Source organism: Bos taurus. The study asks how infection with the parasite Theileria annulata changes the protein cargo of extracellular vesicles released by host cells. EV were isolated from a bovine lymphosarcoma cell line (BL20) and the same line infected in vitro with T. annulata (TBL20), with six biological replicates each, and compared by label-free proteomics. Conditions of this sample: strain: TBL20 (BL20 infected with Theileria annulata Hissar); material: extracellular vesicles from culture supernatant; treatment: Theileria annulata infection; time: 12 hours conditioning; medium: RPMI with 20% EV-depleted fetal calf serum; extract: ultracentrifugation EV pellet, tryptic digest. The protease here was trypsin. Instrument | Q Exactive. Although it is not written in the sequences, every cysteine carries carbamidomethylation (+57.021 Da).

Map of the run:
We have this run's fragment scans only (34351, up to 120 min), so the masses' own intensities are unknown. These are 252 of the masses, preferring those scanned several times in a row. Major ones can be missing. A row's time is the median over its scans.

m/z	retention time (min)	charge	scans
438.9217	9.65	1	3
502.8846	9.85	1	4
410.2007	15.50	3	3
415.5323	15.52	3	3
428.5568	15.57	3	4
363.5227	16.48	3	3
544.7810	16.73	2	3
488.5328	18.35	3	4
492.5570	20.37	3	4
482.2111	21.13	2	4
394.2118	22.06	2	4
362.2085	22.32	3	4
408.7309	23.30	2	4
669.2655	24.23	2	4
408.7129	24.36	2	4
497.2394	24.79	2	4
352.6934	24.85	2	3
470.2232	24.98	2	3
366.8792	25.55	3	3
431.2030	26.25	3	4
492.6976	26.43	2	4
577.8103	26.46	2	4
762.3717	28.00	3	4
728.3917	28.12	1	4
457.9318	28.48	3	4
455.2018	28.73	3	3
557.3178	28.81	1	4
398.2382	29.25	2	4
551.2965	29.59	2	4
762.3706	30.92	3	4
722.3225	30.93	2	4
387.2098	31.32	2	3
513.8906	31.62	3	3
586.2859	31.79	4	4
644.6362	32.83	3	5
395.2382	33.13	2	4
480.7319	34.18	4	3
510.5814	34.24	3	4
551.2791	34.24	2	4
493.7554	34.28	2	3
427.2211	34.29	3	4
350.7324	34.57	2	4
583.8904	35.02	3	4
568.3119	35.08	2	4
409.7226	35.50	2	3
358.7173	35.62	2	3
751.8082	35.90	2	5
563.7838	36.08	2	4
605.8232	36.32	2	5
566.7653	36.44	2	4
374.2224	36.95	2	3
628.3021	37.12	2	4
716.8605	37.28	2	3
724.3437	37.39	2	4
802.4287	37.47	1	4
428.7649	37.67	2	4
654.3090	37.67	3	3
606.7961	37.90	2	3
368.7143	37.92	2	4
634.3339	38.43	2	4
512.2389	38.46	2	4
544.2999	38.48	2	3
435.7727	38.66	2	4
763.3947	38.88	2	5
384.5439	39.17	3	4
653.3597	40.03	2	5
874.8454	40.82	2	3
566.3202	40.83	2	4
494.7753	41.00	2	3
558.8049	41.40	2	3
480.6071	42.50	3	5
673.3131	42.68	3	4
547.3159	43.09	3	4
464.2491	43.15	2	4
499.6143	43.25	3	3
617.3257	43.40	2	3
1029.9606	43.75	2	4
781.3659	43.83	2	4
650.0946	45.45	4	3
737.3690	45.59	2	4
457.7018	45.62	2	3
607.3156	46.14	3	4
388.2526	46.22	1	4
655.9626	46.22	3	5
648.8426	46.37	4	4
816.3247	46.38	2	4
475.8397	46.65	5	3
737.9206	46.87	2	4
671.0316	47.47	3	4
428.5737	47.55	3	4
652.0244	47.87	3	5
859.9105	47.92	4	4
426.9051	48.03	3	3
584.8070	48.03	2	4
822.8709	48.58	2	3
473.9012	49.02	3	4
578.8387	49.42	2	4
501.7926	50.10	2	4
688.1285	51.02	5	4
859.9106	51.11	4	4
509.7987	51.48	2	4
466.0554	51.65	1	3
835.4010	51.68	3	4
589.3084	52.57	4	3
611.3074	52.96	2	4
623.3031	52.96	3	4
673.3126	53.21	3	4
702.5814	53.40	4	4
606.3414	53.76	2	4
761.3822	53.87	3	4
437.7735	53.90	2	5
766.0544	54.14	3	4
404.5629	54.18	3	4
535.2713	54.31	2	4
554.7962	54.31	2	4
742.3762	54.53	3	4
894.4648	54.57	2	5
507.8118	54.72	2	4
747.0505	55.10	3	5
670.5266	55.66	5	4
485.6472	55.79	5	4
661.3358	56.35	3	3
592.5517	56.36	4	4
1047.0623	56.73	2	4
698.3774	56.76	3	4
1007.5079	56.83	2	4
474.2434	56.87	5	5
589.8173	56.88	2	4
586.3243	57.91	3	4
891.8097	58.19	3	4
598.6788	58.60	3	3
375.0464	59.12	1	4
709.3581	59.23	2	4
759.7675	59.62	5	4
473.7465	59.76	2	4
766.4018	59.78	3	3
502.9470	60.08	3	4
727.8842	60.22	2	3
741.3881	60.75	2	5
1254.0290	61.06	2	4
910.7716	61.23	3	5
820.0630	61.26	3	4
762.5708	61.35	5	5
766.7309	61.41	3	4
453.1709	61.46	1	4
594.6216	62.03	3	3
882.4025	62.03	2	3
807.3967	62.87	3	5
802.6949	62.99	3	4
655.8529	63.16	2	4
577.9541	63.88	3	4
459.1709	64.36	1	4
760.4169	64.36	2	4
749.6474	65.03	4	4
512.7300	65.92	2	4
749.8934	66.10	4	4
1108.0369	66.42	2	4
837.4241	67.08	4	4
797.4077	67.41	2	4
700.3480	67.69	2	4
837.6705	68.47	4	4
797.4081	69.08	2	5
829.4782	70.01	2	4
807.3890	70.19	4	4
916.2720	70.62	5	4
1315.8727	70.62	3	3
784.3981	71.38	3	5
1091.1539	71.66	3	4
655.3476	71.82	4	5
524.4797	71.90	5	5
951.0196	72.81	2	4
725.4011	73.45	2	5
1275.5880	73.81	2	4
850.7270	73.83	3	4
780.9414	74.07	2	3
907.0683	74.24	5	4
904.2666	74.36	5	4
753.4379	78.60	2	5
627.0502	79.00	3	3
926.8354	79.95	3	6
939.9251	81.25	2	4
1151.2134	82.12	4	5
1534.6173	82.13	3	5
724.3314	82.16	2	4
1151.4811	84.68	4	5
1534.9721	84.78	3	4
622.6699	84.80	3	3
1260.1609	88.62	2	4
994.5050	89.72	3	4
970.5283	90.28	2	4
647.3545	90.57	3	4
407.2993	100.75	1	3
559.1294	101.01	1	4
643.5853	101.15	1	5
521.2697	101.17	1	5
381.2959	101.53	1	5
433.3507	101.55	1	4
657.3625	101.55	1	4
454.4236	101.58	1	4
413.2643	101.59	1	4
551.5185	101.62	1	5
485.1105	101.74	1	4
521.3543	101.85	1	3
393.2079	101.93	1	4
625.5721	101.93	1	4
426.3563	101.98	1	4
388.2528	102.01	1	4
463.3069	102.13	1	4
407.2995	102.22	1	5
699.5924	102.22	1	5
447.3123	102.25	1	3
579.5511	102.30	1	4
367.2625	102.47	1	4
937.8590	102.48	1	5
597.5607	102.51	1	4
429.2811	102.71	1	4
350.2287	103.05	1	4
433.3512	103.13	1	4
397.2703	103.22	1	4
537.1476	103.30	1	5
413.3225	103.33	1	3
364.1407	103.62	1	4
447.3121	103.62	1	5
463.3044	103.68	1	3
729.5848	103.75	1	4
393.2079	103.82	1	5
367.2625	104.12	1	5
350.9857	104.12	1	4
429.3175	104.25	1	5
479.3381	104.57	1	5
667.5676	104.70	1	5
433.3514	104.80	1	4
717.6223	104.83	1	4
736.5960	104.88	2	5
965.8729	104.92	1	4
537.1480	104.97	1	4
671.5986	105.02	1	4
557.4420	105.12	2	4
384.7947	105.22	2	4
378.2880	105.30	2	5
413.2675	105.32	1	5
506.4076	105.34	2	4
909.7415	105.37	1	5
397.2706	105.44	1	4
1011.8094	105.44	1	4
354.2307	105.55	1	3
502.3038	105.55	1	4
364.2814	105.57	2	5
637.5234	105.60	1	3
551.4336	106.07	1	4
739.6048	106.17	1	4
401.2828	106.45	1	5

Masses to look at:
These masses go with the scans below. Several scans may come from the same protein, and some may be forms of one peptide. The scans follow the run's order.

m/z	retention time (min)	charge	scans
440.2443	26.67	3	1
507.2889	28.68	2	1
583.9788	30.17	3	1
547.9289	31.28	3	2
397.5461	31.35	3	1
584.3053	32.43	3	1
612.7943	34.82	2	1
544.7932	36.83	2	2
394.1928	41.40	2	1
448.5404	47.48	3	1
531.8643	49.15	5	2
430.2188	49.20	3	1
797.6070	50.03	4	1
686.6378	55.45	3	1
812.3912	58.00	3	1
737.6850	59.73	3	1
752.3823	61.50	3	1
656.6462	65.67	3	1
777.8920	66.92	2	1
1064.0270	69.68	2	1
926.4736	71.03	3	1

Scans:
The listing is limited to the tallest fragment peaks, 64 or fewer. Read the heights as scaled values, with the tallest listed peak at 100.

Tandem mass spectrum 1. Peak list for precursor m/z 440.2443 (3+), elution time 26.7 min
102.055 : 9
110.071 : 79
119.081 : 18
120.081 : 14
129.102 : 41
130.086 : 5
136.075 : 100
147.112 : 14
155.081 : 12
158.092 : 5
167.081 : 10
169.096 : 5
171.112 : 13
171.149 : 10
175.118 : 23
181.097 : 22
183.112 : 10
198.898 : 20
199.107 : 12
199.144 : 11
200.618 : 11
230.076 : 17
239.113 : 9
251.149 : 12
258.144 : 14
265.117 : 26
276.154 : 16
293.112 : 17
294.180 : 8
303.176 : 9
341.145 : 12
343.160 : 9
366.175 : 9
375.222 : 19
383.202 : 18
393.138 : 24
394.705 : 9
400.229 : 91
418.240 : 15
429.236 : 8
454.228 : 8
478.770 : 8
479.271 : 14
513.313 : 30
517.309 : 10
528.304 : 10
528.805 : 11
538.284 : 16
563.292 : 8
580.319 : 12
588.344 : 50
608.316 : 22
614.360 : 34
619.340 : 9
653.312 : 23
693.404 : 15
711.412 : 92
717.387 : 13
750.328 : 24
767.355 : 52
First choice: KNDLHPTLPAGR
Probability correct: 0.99
Alternatives: none
Peaks accounted for:
ion	m/z
immonium H	110.071
y1-NH3	158.092
y1	175.118
y4^2	200.618
y3	303.176
b3-NH3	341.145
internal-DLH	366.175
y4-NH3	383.202
b7-H2O^2	394.705
y4	400.229
b4-NH3	454.228
y5	513.313
a5	580.319
b5	608.316
y6	614.360
y7-H2O	693.404
y7	711.412
Another precursor seems to contribute: INDYVEK, charge 2, m/z 440.72; its peaks: y1 147.112, y2 276.154, b3 343.160, y3 375.222, y4 538.284, y5 653.312, y6 767.355

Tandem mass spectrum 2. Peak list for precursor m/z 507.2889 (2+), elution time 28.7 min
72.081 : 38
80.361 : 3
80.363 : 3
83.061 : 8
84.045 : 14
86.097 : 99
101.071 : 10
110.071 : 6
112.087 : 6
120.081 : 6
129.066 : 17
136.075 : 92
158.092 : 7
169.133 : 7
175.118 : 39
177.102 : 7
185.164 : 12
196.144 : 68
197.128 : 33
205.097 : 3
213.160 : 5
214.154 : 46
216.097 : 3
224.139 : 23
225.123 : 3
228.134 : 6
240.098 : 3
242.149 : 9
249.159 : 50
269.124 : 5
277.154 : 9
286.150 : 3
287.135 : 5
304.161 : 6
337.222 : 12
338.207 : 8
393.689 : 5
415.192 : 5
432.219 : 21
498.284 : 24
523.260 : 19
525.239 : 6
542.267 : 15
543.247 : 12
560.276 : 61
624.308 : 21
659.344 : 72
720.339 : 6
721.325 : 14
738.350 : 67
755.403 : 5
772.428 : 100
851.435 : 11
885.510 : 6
First choice: QILVQQER
Probability correct: 0.99
Alternatives: none
Peaks accounted for:
ion	m/z
immonium V	72.081
immonium E-H2O	84.045
immonium L/I	86.097
a1	101.071
immonium R-NH3	112.087
y1-NH3	158.092
y1	175.118
internal-LV-CO	185.164
internal-LV	213.160
a2	214.154
b2-H2O	224.139
b2-NH3	225.123
internal-VQ	228.134
b2	242.149
y2-H2O	286.150
y2-NH3	287.135
y2	304.161
b3-H2O	337.222
b3-NH3	338.207
y3-NH3	415.192
y3	432.219
p-H2O^2	498.284
y4-H2O	542.267
y4-NH3	543.247
y4	560.276
y5	659.344
y6-NH3	755.403
y6	772.428
y7	885.510

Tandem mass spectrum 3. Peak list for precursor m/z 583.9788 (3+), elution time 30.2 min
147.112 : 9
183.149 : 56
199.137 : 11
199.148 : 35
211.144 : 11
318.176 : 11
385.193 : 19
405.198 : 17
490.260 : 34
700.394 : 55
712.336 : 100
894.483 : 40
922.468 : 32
First choice: NNRPTEPIQPIATNGK
Probability correct: 0.99
Alternatives: none
Peaks accounted for:
ion	m/z
y1	147.112
internal-PI-CO	183.149
internal-PI	211.144
y3	318.176
b3	385.193
b7^2	405.198
y5	490.260
y7	700.394
b6	712.336
b8	922.468

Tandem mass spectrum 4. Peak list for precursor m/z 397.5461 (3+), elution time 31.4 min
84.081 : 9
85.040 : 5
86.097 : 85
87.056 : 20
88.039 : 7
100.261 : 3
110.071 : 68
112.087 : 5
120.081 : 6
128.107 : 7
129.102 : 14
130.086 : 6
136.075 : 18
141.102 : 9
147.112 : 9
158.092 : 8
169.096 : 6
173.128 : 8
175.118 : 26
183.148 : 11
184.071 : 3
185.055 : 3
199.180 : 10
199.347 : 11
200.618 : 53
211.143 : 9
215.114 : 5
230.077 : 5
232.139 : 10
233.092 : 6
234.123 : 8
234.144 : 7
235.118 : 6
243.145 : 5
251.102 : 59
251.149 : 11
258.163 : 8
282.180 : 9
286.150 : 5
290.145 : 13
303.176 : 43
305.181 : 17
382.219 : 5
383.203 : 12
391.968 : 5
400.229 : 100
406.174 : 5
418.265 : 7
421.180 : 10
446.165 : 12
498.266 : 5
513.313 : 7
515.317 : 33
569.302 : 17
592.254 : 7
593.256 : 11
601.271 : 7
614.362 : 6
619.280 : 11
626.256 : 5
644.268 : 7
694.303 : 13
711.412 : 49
Compared with scan 1, this peptide measures about 128.09 Da lighter. Recurring here: scan 1's y1, y3, y4, y4^2, y5, y6 and y7.
First choice: NDLHPTLPAGR
Probability correct: 0.99
Alternatives: none
Peaks accounted for:
ion	m/z
immonium L/I	86.097
a1	87.056
immonium D	88.039
immonium H	110.071
immonium R-NH3	112.087
internal-PA-CO	141.102
y1-NH3	158.092
internal-PA	169.096
y1	175.118
internal-LP-CO	183.148
y4^2	200.618
internal-LP	211.143
y2-NH3	215.114
b2	230.077
y2	232.139
internal-HP	235.118
internal-LH	251.149
internal-LPA	282.180
y3-NH3	286.150
y3	303.176
y4-H2O	382.219
y4-NH3	383.203
y4	400.229
y5	513.313
y6	614.362
y7	711.412

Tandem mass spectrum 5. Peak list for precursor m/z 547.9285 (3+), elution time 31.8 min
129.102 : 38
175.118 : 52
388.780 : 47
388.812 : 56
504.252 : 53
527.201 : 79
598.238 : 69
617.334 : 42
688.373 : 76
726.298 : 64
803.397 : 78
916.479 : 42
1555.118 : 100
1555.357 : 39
First choice: HGTCAAQLDALNSQR
Probability correct: 0.99
Alternatives: none
Peaks accounted for:
ion	m/z
y1	175.118
y4	504.252
b5	527.201
b6	598.238
y5	617.334
y6	688.373
b7	726.298
y7	803.397
y8	916.479

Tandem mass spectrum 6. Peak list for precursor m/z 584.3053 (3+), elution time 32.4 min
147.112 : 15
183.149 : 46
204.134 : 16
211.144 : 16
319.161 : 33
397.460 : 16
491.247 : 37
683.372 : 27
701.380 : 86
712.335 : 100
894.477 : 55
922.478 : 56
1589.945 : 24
Against scan 3, this peptide measures about 0.98 Da heavier. Shared peaks include scan 3's b6, b8 and y1. Shifted by that mass: scan 3's y3 to 319.161, y5 to 491.247, y7 to 701.380.
First choice: NNRPTEPIQPIATN(deam)GK
Probability correct: 0.90
Alternatives: none
Peaks accounted for:
ion	m/z
y1	147.112
internal-PI-CO	183.149
y2	204.134
internal-PI	211.144
y3	319.161
y5	491.247
y7-H2O	683.372
y7	701.380
b6	712.335
a8	894.477
b8	922.478

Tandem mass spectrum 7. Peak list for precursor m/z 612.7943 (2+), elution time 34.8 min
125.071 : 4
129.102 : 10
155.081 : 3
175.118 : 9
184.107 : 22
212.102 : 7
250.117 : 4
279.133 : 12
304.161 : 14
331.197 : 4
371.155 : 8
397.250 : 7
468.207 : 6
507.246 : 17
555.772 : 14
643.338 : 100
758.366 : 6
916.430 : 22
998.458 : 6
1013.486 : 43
First choice: NPPGTDPLEER
Probability correct: 0.99
Alternatives: none
Peaks accounted for:
ion	m/z
internal-PG	155.081
y1	175.118
a2	184.107
b2	212.102
y2	304.161
internal-PGTD	371.155
internal-PPGTD	468.207
y9^2	507.246
y10^2	555.772
y5	643.338
y6	758.366
y8	916.430
y9	1013.486

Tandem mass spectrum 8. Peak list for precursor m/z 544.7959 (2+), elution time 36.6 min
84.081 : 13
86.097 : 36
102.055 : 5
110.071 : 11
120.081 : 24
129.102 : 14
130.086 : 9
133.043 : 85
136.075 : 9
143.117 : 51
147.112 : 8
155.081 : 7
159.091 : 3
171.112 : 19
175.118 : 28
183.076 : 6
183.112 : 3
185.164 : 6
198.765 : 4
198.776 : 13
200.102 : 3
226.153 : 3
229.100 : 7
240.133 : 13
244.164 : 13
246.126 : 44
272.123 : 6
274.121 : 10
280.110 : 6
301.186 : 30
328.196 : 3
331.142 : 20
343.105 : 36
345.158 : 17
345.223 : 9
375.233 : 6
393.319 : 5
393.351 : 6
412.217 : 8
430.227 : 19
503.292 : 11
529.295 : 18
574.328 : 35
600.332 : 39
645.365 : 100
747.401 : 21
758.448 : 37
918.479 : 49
First choice: AVCLAAQSIR
Probability correct: 0.99
Alternatives: none
Peaks accounted for:
ion	m/z
immonium L/I	86.097
immonium C(cam)	133.043
a2	143.117
b2	171.112
y1	175.118
internal-AQ	200.102
internal-CL-CO	246.126
internal-CL	274.121
b3	331.142
internal-CLA	345.158
y3	375.233
y4	503.292
y5	574.328
y6	645.365
y7	758.448
y8	918.479

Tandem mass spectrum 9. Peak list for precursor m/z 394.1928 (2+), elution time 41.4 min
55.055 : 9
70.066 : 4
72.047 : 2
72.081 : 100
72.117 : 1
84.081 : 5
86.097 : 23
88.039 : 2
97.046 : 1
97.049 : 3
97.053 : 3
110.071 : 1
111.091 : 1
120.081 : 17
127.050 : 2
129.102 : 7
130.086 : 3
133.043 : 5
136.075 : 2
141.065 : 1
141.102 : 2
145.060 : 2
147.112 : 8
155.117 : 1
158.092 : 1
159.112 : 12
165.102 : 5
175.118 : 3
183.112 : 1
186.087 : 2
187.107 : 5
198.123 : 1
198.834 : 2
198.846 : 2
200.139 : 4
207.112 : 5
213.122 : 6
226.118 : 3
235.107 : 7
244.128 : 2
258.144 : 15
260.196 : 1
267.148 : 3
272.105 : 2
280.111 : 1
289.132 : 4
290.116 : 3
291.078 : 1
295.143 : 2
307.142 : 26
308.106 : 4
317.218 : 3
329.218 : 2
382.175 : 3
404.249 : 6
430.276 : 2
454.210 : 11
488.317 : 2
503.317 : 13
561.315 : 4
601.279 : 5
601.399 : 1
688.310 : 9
First choice: unidentified

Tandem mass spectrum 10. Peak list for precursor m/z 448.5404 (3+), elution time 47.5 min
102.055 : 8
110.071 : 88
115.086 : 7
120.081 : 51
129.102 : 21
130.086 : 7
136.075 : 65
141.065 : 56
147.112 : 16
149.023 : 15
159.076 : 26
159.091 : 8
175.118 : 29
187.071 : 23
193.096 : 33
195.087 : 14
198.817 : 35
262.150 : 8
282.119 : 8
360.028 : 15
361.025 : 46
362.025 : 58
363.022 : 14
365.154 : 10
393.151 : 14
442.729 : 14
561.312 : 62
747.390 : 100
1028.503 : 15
First choice: ADESGHWLWSR
Probability correct: 0.99
Alternatives: none
Peaks accounted for:
ion	m/z
immonium E	102.055
immonium H	110.071
a2	159.076
immonium W	159.091
y1	175.118
b2	187.071
internal-GH	195.087
y2	262.150
internal-SGH	282.119
y6^2	442.729
y4	561.312
y5	747.390
y8	1028.503

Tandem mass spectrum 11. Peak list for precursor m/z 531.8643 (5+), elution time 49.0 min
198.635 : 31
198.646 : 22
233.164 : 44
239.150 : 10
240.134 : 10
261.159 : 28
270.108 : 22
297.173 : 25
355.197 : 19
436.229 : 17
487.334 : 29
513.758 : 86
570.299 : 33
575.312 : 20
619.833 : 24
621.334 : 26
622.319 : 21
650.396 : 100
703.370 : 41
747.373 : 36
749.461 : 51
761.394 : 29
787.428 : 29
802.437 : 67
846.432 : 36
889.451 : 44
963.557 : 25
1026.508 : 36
First choice: no confident match

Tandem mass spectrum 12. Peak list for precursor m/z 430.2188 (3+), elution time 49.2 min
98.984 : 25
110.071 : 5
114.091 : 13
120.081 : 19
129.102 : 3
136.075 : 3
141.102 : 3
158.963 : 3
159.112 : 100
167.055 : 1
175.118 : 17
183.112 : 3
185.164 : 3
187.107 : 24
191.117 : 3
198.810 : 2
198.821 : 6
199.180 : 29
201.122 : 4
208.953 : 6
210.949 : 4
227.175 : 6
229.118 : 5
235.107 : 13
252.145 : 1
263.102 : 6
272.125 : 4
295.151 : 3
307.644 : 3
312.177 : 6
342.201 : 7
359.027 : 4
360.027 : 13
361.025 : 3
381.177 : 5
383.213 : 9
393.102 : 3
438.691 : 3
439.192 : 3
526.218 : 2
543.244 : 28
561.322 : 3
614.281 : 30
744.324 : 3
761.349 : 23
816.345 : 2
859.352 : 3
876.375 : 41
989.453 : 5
First choice: SVLLDFACAHR
Probability correct: 0.99
Alternatives: none
Peaks accounted for:
ion	m/z
immonium H	110.071
immonium F	120.081
a2	159.112
y1	175.118
b2	187.107
internal-LL-CO	199.180
internal-LD-CO	201.122
internal-LL	227.175
internal-LD	229.118
internal-DF-CO	235.107
internal-DF	263.102
y4^2	272.125
y2-NH3	295.151
y5^2	307.644
y2	312.177
internal-LLD	342.201
y6^2	381.177
y3	383.213
y7^2	438.691
y4-NH3	526.218
y4	543.244
y5	614.281
y6-NH3	744.324
y6	761.349
y7-NH3	859.352
y7	876.375
y8	989.453

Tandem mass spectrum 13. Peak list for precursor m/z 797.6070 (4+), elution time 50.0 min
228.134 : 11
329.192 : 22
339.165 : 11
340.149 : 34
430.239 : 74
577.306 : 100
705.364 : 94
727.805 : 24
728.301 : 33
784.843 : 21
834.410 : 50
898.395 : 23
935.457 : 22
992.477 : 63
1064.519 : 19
First choice: no reliable match

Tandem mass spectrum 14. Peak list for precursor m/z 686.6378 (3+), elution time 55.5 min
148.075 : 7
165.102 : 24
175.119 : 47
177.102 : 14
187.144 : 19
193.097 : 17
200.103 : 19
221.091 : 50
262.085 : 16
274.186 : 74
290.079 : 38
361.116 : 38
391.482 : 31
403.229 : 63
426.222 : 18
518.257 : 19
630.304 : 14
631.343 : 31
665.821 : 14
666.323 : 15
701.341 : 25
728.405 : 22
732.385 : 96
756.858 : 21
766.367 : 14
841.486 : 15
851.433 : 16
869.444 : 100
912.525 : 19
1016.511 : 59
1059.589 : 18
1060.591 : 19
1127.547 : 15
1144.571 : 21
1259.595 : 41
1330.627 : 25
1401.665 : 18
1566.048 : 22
First choice: YGFCEAADQFHTLDEVR
Probability correct: 0.99
Alternatives: none
Peaks accounted for:
ion	m/z
y1	175.119
a2	193.097
b2	221.091
internal-CE-CO	262.085
y2	274.186
internal-CE	290.079
internal-CEA	361.116
y3	403.229
y7-H2O^2	426.222
y4	518.257
y10^2	630.304
y5	631.343
y11^2	665.821
y11^2+i	666.323
y12^2	701.341
y6	732.385
y13-H2O^2	756.858
y7-H2O	851.433
y7	869.444
y8	1016.511
y9-NH3	1127.547
y9	1144.571
y10	1259.595
y11	1330.627
y12	1401.665

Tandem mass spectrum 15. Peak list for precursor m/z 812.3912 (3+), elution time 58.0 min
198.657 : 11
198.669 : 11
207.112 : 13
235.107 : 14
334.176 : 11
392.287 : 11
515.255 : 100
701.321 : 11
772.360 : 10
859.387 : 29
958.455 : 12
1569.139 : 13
First choice: SFVASNDESVATVGLVSAADPGGER
Probability correct: 0.90
Alternatives: none
Peaks accounted for:
ion	m/z
a2	207.112
b2	235.107
b3	334.176
y5	515.255
y7	701.321
y8	772.360
y9	859.387
y10	958.455

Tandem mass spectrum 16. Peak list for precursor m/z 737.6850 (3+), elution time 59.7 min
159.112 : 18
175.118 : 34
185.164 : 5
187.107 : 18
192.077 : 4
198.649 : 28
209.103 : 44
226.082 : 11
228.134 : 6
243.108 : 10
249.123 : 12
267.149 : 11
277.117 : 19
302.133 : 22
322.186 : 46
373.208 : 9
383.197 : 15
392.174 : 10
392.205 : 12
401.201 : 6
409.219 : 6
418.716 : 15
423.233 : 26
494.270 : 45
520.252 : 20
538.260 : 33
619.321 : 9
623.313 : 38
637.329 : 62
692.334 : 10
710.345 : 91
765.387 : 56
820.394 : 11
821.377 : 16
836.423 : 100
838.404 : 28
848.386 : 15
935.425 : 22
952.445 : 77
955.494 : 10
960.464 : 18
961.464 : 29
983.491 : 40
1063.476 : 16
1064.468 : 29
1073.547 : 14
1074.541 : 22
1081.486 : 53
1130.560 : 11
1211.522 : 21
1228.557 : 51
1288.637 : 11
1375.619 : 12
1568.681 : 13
First choice: AHLSEVQAFFENQSEATFR
Probability correct: 0.98
Alternatives: none
Peaks accounted for:
ion	m/z
y1	175.118
b2	209.103
internal-VQ	228.134
internal-NQ	243.108
internal-TF	249.123
internal-FE	277.117
internal-EAT	302.133
b3	322.186
b7^2	383.197
b4	409.219
b8^2	418.716
y3	423.233
y4	494.270
b5-H2O	520.252
b5	538.260
b6-H2O	619.321
y5	623.313
b6	637.329
y6-H2O	692.334
y6	710.345
b7	765.387
y7-H2O	820.394
y7-NH3	821.377
b8	836.423
y7	838.404
y8-NH3	935.425
y8	952.445
a9	955.494
b9	983.491
y9-H2O	1063.476
y9-NH3	1064.468
y9	1081.486
b10	1130.560
y10-NH3	1211.522
y10	1228.557
y11	1375.619

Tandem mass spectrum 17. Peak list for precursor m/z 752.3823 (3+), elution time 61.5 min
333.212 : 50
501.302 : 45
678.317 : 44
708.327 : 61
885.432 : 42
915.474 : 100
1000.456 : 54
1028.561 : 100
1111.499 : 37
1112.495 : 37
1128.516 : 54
First choice: KSSVVLEDGLVQDEFFESVK
Probability correct: 0.90
Alternatives: none
Peaks accounted for:
ion	m/z
y3	333.212
b5	501.302
y7	885.432
b9	915.474
y8	1000.456
b10	1028.561
y9-NH3	1111.499
y9-NH3+i	1112.495
y9	1128.516

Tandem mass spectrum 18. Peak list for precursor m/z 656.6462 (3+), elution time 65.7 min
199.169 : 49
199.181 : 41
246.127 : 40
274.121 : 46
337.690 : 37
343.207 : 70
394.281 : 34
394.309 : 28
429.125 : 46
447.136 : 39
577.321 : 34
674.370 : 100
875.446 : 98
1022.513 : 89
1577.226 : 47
First choice: DDDTLLCLFGGSPPHPAR
Probability correct: 0.90
Alternatives: none
Peaks accounted for:
ion	m/z
internal-LC-CO	246.127
internal-LC	274.121
y6^2	337.690
y3	343.207
b4-H2O	429.125
b4	447.136
y5	577.321
y6	674.370
y9	875.446
y10	1022.513

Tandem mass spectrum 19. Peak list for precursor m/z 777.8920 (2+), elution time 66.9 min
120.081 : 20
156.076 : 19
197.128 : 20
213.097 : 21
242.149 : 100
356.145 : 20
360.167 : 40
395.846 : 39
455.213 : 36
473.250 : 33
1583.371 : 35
First choice: AAVAPEEVSEVIFGH
Probability correct: 0.90
Alternatives: none
Peaks accounted for:
ion	m/z
immonium F	120.081
y1	156.076
y2	213.097
b3	242.149
internal-PEE	356.145
y3	360.167
internal-PEEV	455.213
y4	473.250

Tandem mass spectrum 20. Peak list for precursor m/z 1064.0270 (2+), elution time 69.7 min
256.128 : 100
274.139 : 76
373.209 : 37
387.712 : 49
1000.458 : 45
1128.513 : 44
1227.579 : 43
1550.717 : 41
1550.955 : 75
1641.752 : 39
Compared with scan 17, this peptide measures about 128.09 Da lighter. The peaks in common include scan 17's y8 and y9. Moved by the same mass: that scan's b5 to 373.209 (b4 here).
First choice: SSVVLEDGLVQDEFFESVK
Probability correct: 0.90
Alternatives: none
Peaks accounted for:
ion	m/z
b3-H2O	256.128
b3	274.139
b4	373.209
y8	1000.458
y9	1128.513
y10	1227.579
y14	1641.752

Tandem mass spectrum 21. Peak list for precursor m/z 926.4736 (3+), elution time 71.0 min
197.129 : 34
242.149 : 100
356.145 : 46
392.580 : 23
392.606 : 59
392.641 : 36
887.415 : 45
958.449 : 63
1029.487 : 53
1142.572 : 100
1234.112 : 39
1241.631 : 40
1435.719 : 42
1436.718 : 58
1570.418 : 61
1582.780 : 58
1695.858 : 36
Relative to scan 19, the neutral mass is about 1222.63 Da heavier. The peaks in common include scan 19's b3. Shifted by that mass: that scan's y2 to 1435.719 (y14 here), y3 to 1582.780 (y15 here), y4 to 1695.858 (y16 here).
First choice: AAVAPEEVSEVIFGHVLAAGCGQNPVR
Probability correct: 0.90
Alternatives: none
Peaks accounted for:
ion	m/z
internal-PV	197.129
b3	242.149
internal-PEE	356.145
y8	887.415
y9	958.449
y10	1029.487
y11	1142.572
y12	1241.631
y14	1435.719
y14+i	1436.718
y15	1582.780
y16	1695.858

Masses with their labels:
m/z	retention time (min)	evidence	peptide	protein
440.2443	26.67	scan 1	KNDLHPTLPAGR	TMEM30A
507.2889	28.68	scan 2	QILVQQER	LNPEP
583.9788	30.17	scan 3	NNRPTEPIQPIATNGK	LNPEP
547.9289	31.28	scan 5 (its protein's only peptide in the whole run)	HGTCAAQLDALNSQR	RNASET2 (rests on one peptide)
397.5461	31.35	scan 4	NDLHPTLPAGR	TMEM30A
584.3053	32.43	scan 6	NNRPTEPIQPIATN(deam)GK	LNPEP
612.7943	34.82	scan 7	NPPGTDPLEER	TMEM30A
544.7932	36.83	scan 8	AVCLAAQSIR	ACAT2
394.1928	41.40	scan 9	unassigned	-
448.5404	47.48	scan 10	ADESGHWLWSR	PLXNB2
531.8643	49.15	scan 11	unassigned	-
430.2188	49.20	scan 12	SVLLDFACAHR	LNPEP
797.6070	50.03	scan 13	unassigned	-
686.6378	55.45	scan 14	YGFCEAADQFHTLDEVR	C8G
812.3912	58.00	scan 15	SFVASNDESVATVGLVSAADPGGER	PLXNB2
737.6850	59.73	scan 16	AHLSEVQAFFENQSEATFR	LNPEP
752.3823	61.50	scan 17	KSSVVLEDGLVQDEFFESVK	LNPEP
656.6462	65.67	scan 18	DDDTLLCLFGGSPPHPAR	PLXNB2
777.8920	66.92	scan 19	AAVAPEEVSEVIFGH	ACAT2
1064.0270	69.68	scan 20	SSVVLEDGLVQDEFFESVK	LNPEP
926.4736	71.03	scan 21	AAVAPEEVSEVIFGHVLAAGCGQNPVR	ACAT2

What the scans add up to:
- Scans 1, 4 and 7: 3 peptides of Cell cycle control protein 50A (TMEM30A, Q17QL5). These scans cover residues 216-226 and 279-290 of its 361 residues.
- Scans 2, 3, 6, 12, 16, 17 and 20: 6 peptides of Leucyl-cystinyl aminopeptidase (LNPEP, A0A3Q1MG97). These scans cover residues 144-159, 334-353, 628-635, 851-861 and 1008-1026 of its 1055 residues.
- Scans 8, 19 and 21: 3 peptides of Acetyl-CoA acetyltransferase 2 (ACAT2, Q17QI3). These scans cover residues 45-71 and 98-107 of its 397 residues.
- Scans 10, 15 and 18: 3 peptides of Plexin-B2 (PLXNB2, G3X755). These scans cover residues 237-261, 601-611 and 646-663 of its 1938 residues.